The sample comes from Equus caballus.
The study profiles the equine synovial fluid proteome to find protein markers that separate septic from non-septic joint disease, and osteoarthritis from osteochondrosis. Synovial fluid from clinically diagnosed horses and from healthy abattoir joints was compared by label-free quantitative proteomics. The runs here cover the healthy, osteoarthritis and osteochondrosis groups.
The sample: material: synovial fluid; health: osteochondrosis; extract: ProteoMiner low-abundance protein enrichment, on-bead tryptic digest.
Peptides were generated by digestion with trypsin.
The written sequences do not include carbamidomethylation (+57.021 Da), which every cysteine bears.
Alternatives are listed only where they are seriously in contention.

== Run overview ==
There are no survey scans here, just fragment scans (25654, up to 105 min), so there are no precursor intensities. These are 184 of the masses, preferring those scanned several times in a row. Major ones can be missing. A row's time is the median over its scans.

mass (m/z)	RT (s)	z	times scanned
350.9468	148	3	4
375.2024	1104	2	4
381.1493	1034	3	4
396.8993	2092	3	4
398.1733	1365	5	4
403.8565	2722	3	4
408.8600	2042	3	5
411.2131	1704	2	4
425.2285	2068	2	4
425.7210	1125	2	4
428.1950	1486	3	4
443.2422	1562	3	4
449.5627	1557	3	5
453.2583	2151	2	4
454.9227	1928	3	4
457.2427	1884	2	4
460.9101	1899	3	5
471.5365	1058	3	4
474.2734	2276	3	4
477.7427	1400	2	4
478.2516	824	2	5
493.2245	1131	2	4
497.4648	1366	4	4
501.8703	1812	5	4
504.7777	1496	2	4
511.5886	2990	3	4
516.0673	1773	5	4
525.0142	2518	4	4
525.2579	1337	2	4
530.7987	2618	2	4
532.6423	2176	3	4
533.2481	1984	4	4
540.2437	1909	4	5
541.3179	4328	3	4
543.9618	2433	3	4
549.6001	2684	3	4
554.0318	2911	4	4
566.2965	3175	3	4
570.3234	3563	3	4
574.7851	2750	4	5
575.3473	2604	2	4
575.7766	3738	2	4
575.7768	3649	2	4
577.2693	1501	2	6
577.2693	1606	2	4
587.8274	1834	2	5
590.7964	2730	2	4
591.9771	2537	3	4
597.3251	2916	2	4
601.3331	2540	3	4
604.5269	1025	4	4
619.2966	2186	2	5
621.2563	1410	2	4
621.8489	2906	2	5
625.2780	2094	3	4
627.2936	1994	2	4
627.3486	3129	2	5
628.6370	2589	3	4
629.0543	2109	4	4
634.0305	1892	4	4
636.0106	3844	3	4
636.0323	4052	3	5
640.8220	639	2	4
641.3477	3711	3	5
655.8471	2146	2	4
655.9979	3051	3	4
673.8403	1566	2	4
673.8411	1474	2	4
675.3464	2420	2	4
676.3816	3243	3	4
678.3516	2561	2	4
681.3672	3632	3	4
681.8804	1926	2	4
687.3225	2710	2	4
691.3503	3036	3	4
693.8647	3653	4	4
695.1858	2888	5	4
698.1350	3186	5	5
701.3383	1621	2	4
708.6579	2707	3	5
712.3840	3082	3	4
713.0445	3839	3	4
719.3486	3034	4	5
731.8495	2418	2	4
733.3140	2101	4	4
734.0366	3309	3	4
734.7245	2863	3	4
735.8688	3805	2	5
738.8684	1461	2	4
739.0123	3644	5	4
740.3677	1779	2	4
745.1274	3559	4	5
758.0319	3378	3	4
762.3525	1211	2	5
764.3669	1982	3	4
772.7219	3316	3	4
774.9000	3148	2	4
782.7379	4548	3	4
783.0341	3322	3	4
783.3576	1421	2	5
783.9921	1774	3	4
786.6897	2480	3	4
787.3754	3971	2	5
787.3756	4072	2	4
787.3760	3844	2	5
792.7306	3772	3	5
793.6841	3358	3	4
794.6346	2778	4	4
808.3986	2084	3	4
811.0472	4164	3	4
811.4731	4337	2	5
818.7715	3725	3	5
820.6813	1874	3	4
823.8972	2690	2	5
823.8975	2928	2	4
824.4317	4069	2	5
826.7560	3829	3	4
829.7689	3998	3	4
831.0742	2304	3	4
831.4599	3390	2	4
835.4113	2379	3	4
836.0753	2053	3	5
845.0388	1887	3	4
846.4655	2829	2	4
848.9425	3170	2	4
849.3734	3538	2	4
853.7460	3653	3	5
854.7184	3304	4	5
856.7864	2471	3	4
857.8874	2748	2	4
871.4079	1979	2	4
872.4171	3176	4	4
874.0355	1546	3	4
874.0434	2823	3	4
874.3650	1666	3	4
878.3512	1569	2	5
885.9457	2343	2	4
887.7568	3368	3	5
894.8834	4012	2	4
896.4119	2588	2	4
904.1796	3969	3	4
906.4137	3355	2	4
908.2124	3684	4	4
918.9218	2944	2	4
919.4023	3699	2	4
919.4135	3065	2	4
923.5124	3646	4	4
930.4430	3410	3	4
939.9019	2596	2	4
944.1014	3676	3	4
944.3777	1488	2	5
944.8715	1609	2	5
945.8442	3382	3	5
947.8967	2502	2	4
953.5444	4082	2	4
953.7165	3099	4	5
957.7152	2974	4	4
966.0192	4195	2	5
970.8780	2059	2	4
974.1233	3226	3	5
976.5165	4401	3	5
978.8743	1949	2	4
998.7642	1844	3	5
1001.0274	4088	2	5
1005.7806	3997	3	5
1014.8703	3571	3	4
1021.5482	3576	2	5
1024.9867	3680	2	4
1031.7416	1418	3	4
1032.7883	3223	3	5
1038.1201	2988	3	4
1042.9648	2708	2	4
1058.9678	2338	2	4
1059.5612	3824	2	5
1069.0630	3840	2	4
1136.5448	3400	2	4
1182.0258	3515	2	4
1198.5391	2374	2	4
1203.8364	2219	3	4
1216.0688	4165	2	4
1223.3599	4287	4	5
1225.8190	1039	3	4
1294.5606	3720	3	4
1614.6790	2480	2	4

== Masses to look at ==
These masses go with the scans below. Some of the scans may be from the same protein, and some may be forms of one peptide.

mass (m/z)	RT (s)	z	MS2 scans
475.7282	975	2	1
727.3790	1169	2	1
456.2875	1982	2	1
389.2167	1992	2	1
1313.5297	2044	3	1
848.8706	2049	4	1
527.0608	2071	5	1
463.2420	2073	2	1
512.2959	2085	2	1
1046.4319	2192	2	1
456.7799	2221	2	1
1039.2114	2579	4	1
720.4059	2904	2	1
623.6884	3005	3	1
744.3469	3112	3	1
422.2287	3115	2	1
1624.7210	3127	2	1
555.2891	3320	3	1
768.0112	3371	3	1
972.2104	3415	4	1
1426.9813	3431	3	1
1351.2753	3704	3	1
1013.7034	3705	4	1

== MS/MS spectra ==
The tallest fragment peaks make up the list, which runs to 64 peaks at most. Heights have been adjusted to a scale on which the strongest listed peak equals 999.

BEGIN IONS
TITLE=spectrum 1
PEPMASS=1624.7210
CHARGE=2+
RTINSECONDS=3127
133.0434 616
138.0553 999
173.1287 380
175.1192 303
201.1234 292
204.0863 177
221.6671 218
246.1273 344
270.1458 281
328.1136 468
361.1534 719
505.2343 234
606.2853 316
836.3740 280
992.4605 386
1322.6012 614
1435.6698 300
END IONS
Matched peaks:
  133.0434 C(cam) immonium
  173.1287 a2
  175.1192 y1
  201.1234 b2
  328.1136 int. PDD
  361.1534 b3
  505.2343 y5
  606.2853 y6
  836.3740 y8
  992.4605 y10
  1322.6012 y13
  1435.6698 y14
Interpretation: TVCLPDDPFPSGTECHISGWGVTETGEGSR (fairly high)

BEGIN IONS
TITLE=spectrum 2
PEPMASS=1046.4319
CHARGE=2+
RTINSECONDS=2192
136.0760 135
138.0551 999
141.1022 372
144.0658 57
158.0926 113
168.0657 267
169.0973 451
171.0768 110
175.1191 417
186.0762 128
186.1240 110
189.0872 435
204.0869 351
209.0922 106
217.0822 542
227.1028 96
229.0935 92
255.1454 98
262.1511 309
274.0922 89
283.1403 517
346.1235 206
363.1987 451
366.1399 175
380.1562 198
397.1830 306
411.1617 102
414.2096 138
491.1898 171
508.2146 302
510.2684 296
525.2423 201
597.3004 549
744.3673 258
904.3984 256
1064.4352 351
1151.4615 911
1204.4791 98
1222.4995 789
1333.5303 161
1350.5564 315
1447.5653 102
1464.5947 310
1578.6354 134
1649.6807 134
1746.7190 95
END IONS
Matched peaks:
  141.1022 int. PA-CO
  158.0926 y1-NH3
  169.0973 int. PA
  175.1191 y1
  189.0872 a2
  209.0922 int. EP-H2O
  217.0822 b2
  227.1028 int. EP
  229.0935 int. NN
  262.1511 y2
  283.1403 int. PAN
  346.1235 b3
  363.1987 y3
  397.1830 int. PANN
  510.2684 y4
  525.2423 int. PANNQ
  597.3004 y5
  744.3673 y6
  904.3984 y7
  1064.4352 y8
  1151.4615 y9
  1204.4791 y10-H2O
  1222.4995 y10
  1333.5303 y11-NH3
  1350.5564 y11
  1447.5653 y12-NH3
  1464.5947 y12
  1578.6354 y13
  1649.6807 y14
  1746.7190 y15
Interpretation: SEEPANNQASCCFSFTSR (high)

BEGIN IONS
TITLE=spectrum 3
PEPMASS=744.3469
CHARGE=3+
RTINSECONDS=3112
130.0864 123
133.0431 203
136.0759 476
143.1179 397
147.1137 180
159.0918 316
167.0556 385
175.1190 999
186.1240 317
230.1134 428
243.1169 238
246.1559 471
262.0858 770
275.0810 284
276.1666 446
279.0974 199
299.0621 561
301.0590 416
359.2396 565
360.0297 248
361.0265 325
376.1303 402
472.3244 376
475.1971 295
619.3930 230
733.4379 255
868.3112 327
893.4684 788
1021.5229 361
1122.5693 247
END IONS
Matched peaks:
  133.0431 C(cam) immonium
  136.0759 Y immonium
  175.1190 y1
  230.1134 int. TQ
  246.1559 y2
  262.0858 b2
  275.0810 int. CN
  279.0974 int. DY
  359.2396 y3
  376.1303 b3
  472.3244 y4
  475.1971 b4
  619.3930 y5
  733.4379 y6
  868.3112 b7
  893.4684 y7
  1021.5229 y8
  1122.5693 y9
Interpretation: TCNVDYDIGATQCNFILAR (high)

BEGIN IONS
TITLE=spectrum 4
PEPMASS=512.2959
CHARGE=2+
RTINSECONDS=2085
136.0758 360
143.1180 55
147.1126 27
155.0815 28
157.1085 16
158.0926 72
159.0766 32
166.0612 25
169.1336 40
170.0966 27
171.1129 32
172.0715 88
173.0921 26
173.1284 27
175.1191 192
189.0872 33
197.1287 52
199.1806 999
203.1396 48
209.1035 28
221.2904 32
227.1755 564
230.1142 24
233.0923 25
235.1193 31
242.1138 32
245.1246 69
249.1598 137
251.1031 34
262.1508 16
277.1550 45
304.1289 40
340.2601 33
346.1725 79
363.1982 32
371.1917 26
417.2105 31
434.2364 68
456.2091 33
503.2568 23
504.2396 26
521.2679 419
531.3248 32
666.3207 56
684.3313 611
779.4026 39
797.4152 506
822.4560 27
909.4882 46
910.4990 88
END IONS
Matched peaks:
  136.0758 Y immonium
  155.0815 int. AT-H2O
  157.1085 y1-H2O
  158.0926 y1-NH3
  159.0766 int. SA
  173.0921 int. AT
  175.1191 y1
  189.0872 int. TS
  199.1806 a2
  227.1755 b2
  233.0923 int. YS-H2O
  245.1246 y2-NH3
  249.1598 int. IY-CO
  251.1031 int. YS
  262.1508 y2
  277.1550 int. IY
  340.2601 b3
  346.1725 y3-NH3
  363.1982 y3
  417.2105 y4-NH3
  434.2364 y4
  503.2568 y5-H2O
  504.2396 y5-NH3
  521.2679 y5
  666.3207 y6-H2O
  684.3313 y6
  779.4026 y7-H2O
  797.4152 y7
  910.4990 y8
Interpretation: LLIYSATSR (medium)

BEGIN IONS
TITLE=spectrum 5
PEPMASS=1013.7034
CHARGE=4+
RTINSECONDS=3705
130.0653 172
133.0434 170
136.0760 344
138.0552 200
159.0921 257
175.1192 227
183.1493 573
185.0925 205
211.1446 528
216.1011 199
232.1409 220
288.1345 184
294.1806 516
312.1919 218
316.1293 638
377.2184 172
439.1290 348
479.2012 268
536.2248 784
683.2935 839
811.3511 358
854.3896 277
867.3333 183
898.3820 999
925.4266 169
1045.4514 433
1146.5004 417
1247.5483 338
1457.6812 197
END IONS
Matched peaks:
  133.0434 C(cam) immonium
  136.0760 Y immonium
  159.0921 W immonium
  175.1192 y1
  183.1493 int. PL-CO
  211.1446 int. PL
  232.1409 y2
  288.1345 a2
  294.1806 int. PLT-H2O
  312.1919 int. PLT
  316.1293 b2
  439.1290 int. YCD
  536.2248 y5
  683.2935 y6
  811.3511 y7
  867.3333 b6
  898.3820 y8
  1045.4514 y9
  1146.5004 y10
  1247.5483 y11
  1457.6812 y13
Interpretation: WEYCDISACSALDVAGPKEDPTEPLTTFSQFGSCGR (fairly high)

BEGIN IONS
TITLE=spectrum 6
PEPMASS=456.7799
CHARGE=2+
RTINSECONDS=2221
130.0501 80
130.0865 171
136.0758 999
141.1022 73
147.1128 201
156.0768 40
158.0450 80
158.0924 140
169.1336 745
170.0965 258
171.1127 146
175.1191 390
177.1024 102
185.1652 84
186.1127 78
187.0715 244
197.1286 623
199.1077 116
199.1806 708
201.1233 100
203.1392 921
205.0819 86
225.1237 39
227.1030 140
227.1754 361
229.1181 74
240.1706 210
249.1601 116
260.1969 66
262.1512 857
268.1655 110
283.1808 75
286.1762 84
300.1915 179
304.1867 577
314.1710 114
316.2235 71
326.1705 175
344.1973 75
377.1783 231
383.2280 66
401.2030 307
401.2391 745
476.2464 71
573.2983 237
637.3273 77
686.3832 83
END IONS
Matched peaks:
  158.0924 y1-NH3
  175.1191 y1
  199.1806 a2
  227.1754 b2
  262.1512 y2
  377.1783 y3
  476.2464 y4
  573.2983 y5
  686.3832 y6
Interpretation: IIIPVN[Deamidated]SR (high)

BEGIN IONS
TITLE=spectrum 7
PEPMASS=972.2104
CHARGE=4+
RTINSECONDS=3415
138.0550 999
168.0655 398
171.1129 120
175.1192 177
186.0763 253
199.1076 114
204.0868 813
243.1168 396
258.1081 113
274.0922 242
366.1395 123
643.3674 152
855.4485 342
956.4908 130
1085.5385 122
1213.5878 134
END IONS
Matched peaks:
  171.1129 a2
  175.1192 y1
  199.1076 b2
  643.3674 y5
  855.4485 y7
  956.4908 y8
  1085.5385 y9
  1213.5878 y10
Interpretation: TPSQEQLLAAAMAAARGEDEDEASEVQETPDHAIFR isolated at M+2 (low)

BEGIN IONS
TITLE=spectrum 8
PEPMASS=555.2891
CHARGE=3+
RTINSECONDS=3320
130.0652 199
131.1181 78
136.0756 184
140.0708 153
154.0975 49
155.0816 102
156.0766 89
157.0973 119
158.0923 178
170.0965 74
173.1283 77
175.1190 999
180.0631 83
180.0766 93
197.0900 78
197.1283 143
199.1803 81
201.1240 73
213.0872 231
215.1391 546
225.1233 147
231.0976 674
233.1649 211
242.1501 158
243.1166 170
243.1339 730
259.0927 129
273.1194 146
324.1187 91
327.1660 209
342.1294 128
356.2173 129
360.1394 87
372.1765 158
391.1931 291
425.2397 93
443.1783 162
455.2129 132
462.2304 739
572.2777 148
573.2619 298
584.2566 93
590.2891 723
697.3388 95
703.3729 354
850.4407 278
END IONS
Matched peaks:
  158.0923 y1-NH3
  173.1283 int. TV-CO
  175.1190 y1
  201.1240 int. TV
  213.0872 int. ET-H2O
  215.1391 a2
  225.1233 b2-H2O
  231.0976 int. ET
  242.1501 int. LQ
  243.1339 b2
  259.0927 int. EE
  273.1194 y2-NH3
  342.1294 int. EET-H2O
  356.2173 b3
  360.1394 int. EET
  372.1765 int. ELE
  391.1931 y3
  462.2304 y4
  572.2777 y5-H2O
  573.2619 y5-NH3
  590.2891 y5
  697.3388 b6-H2O
  703.3729 y6
  850.4407 y7
Interpretation: LELEETVFLQATDR (high)

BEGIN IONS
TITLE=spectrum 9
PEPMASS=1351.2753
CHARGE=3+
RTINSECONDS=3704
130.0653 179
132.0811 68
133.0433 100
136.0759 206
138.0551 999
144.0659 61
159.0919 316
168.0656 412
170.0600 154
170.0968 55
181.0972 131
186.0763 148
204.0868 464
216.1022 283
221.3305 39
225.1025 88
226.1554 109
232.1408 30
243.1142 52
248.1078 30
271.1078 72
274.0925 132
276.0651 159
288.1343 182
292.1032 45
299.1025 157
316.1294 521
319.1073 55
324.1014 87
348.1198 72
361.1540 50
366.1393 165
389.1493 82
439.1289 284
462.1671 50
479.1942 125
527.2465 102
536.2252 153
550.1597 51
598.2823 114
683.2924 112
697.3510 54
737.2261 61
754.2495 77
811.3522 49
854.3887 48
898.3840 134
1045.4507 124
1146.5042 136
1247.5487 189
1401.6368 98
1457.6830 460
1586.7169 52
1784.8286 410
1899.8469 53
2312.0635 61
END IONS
The same neutral mass as scan 5, in a different charge state and at about the same time. Shared peaks include scan 5's y5, y6, y7, y8, y9, y10, y11 and y13.
Matched peaks:
  133.0433 C(cam) immonium
  136.0759 Y immonium
  159.0919 W immonium
  232.1408 y2
  288.1343 a2
  316.1294 b2
  319.1073 int. SAC
  389.1493 int. CDI
  439.1289 int. YCD
  479.1942 b3
  536.2252 y5
  683.2924 y6
  754.2495 b5
  811.3522 y7
  898.3840 y8
  1045.4507 y9
  1146.5042 y10
  1247.5487 y11
  1457.6830 y13
  1586.7169 y14
  1784.8286 y16
  1899.8469 y17
Interpretation: WEYCDISACSALDVAGPKEDPTEPLTTFSQFGSCGR (fairly high)

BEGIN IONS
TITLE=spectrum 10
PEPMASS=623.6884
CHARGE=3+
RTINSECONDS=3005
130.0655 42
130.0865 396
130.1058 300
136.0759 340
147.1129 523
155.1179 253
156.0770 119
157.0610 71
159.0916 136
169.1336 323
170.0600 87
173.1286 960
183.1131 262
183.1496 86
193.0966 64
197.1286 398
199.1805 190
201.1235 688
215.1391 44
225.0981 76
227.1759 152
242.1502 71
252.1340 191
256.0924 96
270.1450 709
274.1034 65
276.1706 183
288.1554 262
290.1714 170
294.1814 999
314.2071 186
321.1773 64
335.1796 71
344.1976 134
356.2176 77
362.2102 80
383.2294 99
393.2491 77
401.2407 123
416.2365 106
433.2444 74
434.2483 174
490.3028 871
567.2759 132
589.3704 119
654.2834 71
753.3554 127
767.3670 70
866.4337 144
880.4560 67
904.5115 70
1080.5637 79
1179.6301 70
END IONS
Matched peaks:
  130.0865 y1-NH3
  147.1129 y1
  173.1286 a2
  183.1131 b2-H2O
  197.1286 y3²⁺
  199.1805 int. LL-CO
  201.1235 b2
  225.0981 int. SH
  227.1759 int. LL
  270.1450 b3-H2O
  276.1706 y2-H2O
  288.1554 b3
  294.1814 y2
  314.2071 int. SLL
  344.1976 int. PVF
  383.2294 b4-H2O
  393.2491 y3
  401.2407 b4
  490.3028 y4
  589.3704 y5
  904.5115 y8
Interpretation: LSSLLLNSHTDVVPVFK (high)

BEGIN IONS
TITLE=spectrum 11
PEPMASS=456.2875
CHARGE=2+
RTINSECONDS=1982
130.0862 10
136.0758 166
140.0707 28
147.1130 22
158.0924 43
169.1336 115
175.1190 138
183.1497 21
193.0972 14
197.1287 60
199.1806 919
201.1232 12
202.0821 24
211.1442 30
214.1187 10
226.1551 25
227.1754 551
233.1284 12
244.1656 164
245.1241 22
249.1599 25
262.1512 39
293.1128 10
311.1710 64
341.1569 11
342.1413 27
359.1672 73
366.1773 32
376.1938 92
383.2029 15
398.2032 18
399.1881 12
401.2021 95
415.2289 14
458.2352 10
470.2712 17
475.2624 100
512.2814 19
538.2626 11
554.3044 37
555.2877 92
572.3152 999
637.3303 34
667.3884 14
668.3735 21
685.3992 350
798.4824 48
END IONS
Against scan 6, the neutral mass is about 0.98 Da lighter. Recurring here: scan 6's b2, y1 and y2. Moved by the same mass: that scan's y3 to 376.1938, y4 to 475.2624, y5 to 572.3152, y6 to 685.3992.
Matched peaks:
  158.0924 y1-NH3
  169.1336 int. PV-CO
  175.1190 y1
  183.1497 int. IP-CO
  197.1287 int. PV
  199.1806 a2
  202.0821 int. NS
  211.1442 int. IP
  214.1187 int. VN
  227.1754 b2
  245.1241 y2-NH3
  262.1512 y2
  311.1710 int. PVN
  359.1672 y3-NH3
  376.1938 y3
  398.2032 int. PVNS
  458.2352 y4-NH3
  475.2624 y4
  554.3044 y5-H2O
  555.2877 y5-NH3
  572.3152 y5
  667.3884 y6-H2O
  668.3735 y6-NH3
  685.3992 y6
  798.4824 y7
Interpretation: IIIPVNSR (high)

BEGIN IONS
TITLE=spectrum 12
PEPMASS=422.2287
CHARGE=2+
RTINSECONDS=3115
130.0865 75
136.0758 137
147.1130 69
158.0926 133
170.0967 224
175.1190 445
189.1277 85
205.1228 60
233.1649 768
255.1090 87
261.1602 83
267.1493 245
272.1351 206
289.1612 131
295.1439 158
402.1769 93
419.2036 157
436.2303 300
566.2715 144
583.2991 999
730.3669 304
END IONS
Matched peaks: -
Interpretation: not identified

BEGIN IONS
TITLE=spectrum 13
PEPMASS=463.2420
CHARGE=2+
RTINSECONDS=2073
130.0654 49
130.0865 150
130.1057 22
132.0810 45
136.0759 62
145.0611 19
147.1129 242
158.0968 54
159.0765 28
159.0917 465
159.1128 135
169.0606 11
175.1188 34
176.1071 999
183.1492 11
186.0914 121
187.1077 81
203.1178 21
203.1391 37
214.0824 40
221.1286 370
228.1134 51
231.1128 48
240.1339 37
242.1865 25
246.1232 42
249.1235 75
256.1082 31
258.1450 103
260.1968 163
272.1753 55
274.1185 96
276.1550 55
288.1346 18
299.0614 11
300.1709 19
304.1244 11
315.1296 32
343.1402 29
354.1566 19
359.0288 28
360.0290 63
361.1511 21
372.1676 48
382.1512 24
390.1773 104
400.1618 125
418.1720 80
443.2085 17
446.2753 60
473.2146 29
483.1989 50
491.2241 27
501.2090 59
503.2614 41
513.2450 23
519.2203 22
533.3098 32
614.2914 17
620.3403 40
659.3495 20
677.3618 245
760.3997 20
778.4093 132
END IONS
Matched peaks:
  130.0865 y1-NH3
  147.1129 y1
  159.0917 W immonium
  221.1286 a2
  231.1128 b2-H2O
  242.1865 y2-H2O
  249.1235 b2
  260.1968 y2
  288.1346 b3-H2O
  343.1402 int. SSW-H2O
  361.1511 int. SSW
  418.1720 int. GSSW
  446.2753 y3
  533.3098 y4
  620.3403 y5
  659.3495 y6-H2O
  677.3618 y6
  760.3997 y7-H2O
  778.4093 y7
Interpretation: FTGSSWIK (high)

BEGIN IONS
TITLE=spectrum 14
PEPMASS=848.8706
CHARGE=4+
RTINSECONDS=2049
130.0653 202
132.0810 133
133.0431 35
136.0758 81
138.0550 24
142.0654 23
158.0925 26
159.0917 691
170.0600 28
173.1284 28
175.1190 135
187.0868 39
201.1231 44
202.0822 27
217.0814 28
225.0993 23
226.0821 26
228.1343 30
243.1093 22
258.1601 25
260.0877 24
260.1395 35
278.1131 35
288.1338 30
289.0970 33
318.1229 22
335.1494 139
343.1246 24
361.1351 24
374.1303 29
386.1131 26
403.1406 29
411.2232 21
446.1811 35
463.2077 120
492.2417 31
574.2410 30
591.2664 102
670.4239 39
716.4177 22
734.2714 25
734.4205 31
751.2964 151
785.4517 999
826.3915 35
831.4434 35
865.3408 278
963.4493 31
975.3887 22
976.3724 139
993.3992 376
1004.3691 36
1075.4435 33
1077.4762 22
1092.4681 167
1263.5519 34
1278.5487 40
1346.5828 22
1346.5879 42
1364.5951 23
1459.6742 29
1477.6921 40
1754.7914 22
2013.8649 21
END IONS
Matched peaks:
  133.0431 C(cam) immonium
  136.0758 Y immonium
  158.0925 y1-NH3
  159.0917 W immonium
  173.1284 a2
  175.1190 y1
  201.1231 b2
  202.0822 int. NS
  217.0814 int. DT
  228.1343 int. VQ
  243.1093 int. QN
  260.0877 int. SGD
  260.1395 int. TW-CO
  278.1131 int. YN
  288.1338 int. TW
  289.0970 int. QC
  318.1229 y2-NH3
  335.1494 y2
  361.1351 int. SGDT
  374.1303 int. NSGD
  403.1406 int. QNC
  446.1811 y3-NH3
  463.2077 y3
  492.2417 int. TLYN
  574.2410 y4-NH3
  591.2664 y4
  734.2714 y5-NH3
  751.2964 y5
  826.3915 b7
  865.3408 y6
  963.4493 b8
  976.3724 y7-NH3
  993.3992 y7
  1075.4435 y8-NH3
  1092.4681 y8
  1263.5519 b11
  1278.5487 y9
  1346.5879 b12-H2O
  1364.5951 b12
  1459.6742 b13-H2O
  1477.6921 b13
  1754.7914 b15
  2013.8649 b18
Interpretation: LSSQCLHHNGETLYNSGDTWVQNCQQCR (high)

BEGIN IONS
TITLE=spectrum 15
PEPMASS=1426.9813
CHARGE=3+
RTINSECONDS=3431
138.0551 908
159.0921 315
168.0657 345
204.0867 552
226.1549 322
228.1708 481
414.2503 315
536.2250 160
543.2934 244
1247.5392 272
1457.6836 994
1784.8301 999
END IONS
Against scan 9, this peptide measures about 227.12 Da heavier. Shared peaks include scan 9's y5, y11, y13 and y16.
Matched peaks:
  159.0921 W immonium
  226.1549 int. PK
  228.1708 b2
  414.2503 b3
  536.2250 y5
  543.2934 b4
  1247.5392 y11
  1457.6836 y13
  1784.8301 y16
Interpretation: VKWEYCDISACSALDVAGPKEDPTEPLTTFSQFGSCGR (low)

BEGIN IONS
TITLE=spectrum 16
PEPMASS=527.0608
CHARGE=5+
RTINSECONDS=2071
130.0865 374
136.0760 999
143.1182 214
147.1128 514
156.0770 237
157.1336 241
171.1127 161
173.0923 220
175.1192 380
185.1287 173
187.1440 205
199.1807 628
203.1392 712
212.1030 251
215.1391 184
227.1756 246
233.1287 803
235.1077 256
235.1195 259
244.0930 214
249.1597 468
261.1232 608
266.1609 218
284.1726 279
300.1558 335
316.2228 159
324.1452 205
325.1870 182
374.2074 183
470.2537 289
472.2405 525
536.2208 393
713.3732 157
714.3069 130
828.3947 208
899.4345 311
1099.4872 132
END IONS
Matched peaks:
  130.0865 y1-NH3
  136.0760 Y immonium
  147.1128 y1
  244.0930 b3-H2O
  266.1609 y2-H2O
  284.1726 y2
  300.1558 int. LAD
  374.2074 int. PYI
  470.2537 y3
  536.2208 b5
  713.3732 y5
  828.3947 y6
  899.4345 y7
  1099.4872 b10
Interpretation: SSSHHPHTEVFPYILADDKWHK (fairly high)

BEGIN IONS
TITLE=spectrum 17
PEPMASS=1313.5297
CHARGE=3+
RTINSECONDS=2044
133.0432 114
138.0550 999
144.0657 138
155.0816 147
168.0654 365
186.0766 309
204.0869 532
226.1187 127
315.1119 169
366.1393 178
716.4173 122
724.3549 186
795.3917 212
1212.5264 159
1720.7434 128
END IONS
Matched peaks:
  133.0432 a1
  226.1187 int. PGA
  315.1119 b3
  724.3549 y6
  795.3917 y7
  1212.5264 y11
  1720.7434 y17
Interpretation: CPGCGQGVQAGCPGACVEEEDGGPPAEGCAEAGGCFRK (low)

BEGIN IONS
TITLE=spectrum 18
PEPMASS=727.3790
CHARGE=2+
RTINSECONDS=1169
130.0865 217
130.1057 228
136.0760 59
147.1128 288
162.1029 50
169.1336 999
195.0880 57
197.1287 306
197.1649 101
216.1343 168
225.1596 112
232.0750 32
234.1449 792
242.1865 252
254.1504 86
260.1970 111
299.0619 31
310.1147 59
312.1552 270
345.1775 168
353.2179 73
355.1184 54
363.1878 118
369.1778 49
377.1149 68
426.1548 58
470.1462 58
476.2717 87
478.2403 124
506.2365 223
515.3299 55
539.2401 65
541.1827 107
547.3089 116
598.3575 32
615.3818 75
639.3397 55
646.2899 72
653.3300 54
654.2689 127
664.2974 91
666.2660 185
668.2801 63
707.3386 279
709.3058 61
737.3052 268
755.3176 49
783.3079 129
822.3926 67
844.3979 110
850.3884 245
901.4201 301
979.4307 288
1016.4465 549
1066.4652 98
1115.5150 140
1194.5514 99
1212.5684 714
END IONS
Matched peaks:
  130.0865 y1-NH3
  147.1128 y1
  169.1336 int. PV-CO
  195.0880 int. GH
  197.1287 int. PV
  216.1343 y2-H2O
  225.1596 b2-NH3
  232.0750 int. CA
  234.1449 y2
  242.1865 b2
  310.1147 int. DGH
  312.1552 int. PVD
  345.1775 y3-H2O
  355.1184 int. GHC
  363.1878 y3
  369.1778 int. PVDG
  426.1548 int. GHCA
  470.1462 int. DGHC
  476.2717 y4
  506.2365 int. PVDGH
  547.3089 y5
  666.2660 int. PVDGHC
  707.3386 y6
  844.3979 y7
  901.4201 y8
  1016.4465 y9
  1115.5150 y10
  1194.5514 y11-H2O
  1212.5684 y11
Interpretation: LKPVDGHCALESK (high)

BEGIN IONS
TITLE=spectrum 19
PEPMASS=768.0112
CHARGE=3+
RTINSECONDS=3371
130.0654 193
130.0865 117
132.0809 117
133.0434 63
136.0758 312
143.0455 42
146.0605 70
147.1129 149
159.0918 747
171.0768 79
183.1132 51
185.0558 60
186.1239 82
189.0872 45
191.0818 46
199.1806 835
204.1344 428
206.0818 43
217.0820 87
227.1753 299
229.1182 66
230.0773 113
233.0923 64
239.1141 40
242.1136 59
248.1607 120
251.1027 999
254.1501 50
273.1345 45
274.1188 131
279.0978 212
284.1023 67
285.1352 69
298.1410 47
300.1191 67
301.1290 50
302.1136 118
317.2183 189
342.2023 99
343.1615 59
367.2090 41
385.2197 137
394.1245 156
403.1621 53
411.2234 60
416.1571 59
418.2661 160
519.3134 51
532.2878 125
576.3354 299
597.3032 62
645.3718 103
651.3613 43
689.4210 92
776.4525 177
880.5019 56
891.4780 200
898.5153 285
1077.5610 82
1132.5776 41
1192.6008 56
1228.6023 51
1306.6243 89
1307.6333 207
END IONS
Matched peaks:
  130.0865 y1-NH3
  133.0434 C(cam) immonium
  136.0758 Y immonium
  147.1129 y1
  159.0918 W immonium
  248.1607 y2
  251.1027 a2
  254.1501 int. PGV
  279.0978 b2
  367.2090 y3-H2O
  385.2197 y3
  394.1245 b3
  403.1621 int. DWT
  532.2878 y4
  645.3718 y5
  651.3613 int. PGVIFH
  880.5019 y8-H2O
  898.5153 y8
  1132.5776 y10
Interpretation: DYDWTSELCSM[Oxidation]PGVIFHTK (high)
Likely co-fragmented peptide: LLDNWDSLGTTLGK (2+), giving y2 204.1344, b2 227.1753, y3 317.2183, b3 342.2023, y4 418.2661, y5 519.3134, y6 576.3354, y7 689.4210, y8 776.4525, y9 891.4780, y10 1077.5610, y12 1306.6243

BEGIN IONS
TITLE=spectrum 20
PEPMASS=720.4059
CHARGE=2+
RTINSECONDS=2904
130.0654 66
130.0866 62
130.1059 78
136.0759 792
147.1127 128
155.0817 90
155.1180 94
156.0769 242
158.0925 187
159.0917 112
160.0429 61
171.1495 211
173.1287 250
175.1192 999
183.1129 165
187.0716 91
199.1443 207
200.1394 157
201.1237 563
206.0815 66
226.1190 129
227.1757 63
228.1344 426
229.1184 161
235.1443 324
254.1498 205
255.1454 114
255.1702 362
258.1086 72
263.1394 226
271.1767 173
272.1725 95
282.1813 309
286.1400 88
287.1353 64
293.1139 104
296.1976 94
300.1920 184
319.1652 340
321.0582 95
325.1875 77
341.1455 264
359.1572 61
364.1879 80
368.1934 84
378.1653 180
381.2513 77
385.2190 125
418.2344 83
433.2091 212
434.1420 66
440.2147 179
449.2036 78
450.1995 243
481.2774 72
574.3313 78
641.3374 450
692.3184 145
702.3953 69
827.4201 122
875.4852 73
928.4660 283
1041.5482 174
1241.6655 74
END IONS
Matched peaks:
  158.0925 y1-NH3
  159.0917 W immonium
  171.1495 a2
  175.1192 y1
  199.1443 b2
  255.1454 y2-NH3
  272.1725 y2
  282.1813 b3-H2O
  300.1920 b3
  381.2513 b4-H2O
  641.3374 y6
  827.4201 y7
  928.4660 y8
  1041.5482 y9
  1241.6655 y11
Interpretation: VVTVLTWPGTNPR (high)

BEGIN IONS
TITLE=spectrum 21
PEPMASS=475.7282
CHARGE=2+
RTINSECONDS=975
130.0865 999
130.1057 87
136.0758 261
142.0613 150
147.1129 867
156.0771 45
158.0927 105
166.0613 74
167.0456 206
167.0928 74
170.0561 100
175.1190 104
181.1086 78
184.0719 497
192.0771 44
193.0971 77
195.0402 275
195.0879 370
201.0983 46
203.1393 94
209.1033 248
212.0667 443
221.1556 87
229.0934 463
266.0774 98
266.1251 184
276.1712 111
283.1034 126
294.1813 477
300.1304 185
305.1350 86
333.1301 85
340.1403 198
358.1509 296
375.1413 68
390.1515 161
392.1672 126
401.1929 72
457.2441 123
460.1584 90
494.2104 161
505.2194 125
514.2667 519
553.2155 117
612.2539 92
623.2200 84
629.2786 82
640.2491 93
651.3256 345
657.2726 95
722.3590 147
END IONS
Matched peaks:
  130.0865 y1-NH3
  136.0758 Y immonium
  147.1129 y1
  167.0928 int. HG-CO
  181.1086 int. AH-CO
  195.0879 int. HG
  201.0983 a2
  209.1033 int. AH
  212.0667 b2-NH3
  229.0934 b2
  266.1251 int. AHG
  276.1712 y2-H2O
  283.1034 b3-NH3
  294.1813 y2
  300.1304 b3
  358.1509 int. HGY
  457.2441 y3
  494.2104 b5
  505.2194 int. HGYF
  514.2667 y4
  629.2786 a6
  640.2491 b6-NH3
  651.3256 y5
  657.2726 b6
  722.3590 y6
Interpretation: NNAHGYFK (high)

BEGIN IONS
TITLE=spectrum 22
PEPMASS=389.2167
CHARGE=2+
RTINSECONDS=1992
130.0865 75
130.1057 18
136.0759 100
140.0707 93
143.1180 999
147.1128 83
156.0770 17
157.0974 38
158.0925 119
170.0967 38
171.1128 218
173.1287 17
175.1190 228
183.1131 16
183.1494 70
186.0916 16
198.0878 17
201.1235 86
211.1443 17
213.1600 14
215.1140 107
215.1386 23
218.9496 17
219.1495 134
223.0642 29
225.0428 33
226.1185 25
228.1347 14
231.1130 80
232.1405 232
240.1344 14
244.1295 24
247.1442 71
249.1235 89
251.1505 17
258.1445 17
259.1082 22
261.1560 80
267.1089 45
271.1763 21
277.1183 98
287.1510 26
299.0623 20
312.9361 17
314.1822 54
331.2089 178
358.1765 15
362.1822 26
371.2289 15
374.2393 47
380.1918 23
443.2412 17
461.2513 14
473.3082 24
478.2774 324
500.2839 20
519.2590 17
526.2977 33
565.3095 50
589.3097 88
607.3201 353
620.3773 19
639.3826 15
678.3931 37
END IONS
Matched peaks:
  143.1180 a2
  157.0974 int. GV
  158.0925 y1-NH3
  171.1128 b2
  175.1190 y1
  249.1235 int. EF-CO
  259.1082 int. EF-H2O
  277.1183 int. EF
  314.1822 y3-NH3
  331.2089 y3
  461.2513 y4-NH3
  478.2774 y4
  589.3097 y5-H2O
  607.3201 y5
Interpretation: LGEFGVR (fairly high)

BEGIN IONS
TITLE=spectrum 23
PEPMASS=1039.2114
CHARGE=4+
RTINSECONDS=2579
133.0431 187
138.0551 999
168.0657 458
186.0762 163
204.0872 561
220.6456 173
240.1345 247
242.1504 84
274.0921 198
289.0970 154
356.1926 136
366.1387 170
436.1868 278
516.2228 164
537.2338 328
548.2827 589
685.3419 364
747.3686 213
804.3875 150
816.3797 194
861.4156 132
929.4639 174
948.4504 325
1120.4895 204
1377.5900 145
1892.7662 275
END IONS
Matched peaks:
  133.0431 C(cam) immonium
  242.1504 int. LQ
  289.0970 int. CQ
  356.1926 int. NLQ
  436.1868 y3
  537.2338 y4
  548.2827 b4
  685.3419 b5
  747.3686 y6
  804.3875 y7
  816.3797 b6
  861.4156 y8
  929.4639 b7
  948.4504 y9
  1120.4895 y11
  1377.5900 b11
  1892.7662 y18
Interpretation: RLYDHMIDDSMICAGNLQKPGQDSCQGDSGGPLTCEK (fairly high)

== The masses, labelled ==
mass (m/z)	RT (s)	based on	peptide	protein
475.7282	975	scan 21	NNAHGYFK	NELL2
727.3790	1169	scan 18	LKPVDGHCALESK	HABP2
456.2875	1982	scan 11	IIIPVNSR	Joining chain of multimeric IgA and IgM (A0A9L0RV55)
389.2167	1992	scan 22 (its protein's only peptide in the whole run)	LGEFGVR	POLR1C (rests on one peptide)
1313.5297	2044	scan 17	CPGCGQGVQAGCPGACVEEEDGGPPAEGCAEAGGCFRK (uncertain)	IGFBP6, if the peptide is right
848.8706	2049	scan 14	LSSQCLHHNGETLYNSGDTWVQNCQQCR	NELL2
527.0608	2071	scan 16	SSSHHPHTEVFPYILADDKWHK	NELL2
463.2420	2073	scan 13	FTGSSWIK	NELL2
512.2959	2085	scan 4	LLIYSATSR (uncertain)	-
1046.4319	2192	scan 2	SEEPANNQASCCFSFTSR	C-C motif chemokine (F6RLX6)
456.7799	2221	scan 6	IIIPVN[Deamidated]SR	Joining chain of multimeric IgA and IgM (A0A9L0RV55)
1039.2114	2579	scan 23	RLYDHMIDDSMICAGNLQKPGQDSCQGDSGGPLTCEK	HABP2
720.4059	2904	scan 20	VVTVLTWPGTNPR	ACY1
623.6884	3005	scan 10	LSSLLLNSHTDVVPVFK	ACY1
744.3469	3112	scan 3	TCNVDYDIGATQCNFILAR	AEBP1
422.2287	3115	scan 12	unlabelled	-
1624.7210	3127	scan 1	TVCLPDDPFPSGTECHISGWGVTETGEGSR	HABP2
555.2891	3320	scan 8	LELEETVFLQATDR	C1QB
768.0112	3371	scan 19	DYDWTSELCSM[Oxidation]PGVIFHTK	C-C motif chemokine (F6RLX6)
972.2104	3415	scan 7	TPSQEQLLAAAMAAARGEDEDEASEVQETPDHAIFR isolated at M+2 (uncertain)	AEBP1, if the peptide is right
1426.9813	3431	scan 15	VKWEYCDISACSALDVAGPKEDPTEPLTTFSQFGSCGR (uncertain)	HABP2, if the peptide is right
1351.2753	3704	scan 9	WEYCDISACSALDVAGPKEDPTEPLTTFSQFGSCGR	HABP2
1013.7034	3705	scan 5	WEYCDISACSALDVAGPKEDPTEPLTTFSQFGSCGR	HABP2

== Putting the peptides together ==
- Scans 1, 5, 9, 18 and 23: 4 peptides of Factor VII-activating protease (HABP2, A0A5F5PJC3). These scans cover residues 227-262, 376-388, 392-421 and 440-476 of its 519 residues. Scan 15 may belong here too.
- Scans 2 and 19: 2 peptides of C-C motif chemokine (F6RLX6). These scans cover residues 93-110 and 119-137 of its 163 residues.
- Scans 10 and 20: 2 peptides of N-acyl-aliphatic-L-amino acid amidohydrolase (ACY1, F6R8T8). These scans cover residues 59-88 of its 408 residues.
- Scans 13, 14, 16 and 21: 4 peptides of Protein kinase C-binding protein NELL2 (NELL2, A0A3Q2I2D6). These scans cover residues 182-203, 246-253, 747-774 and 833-840 of its 867 residues.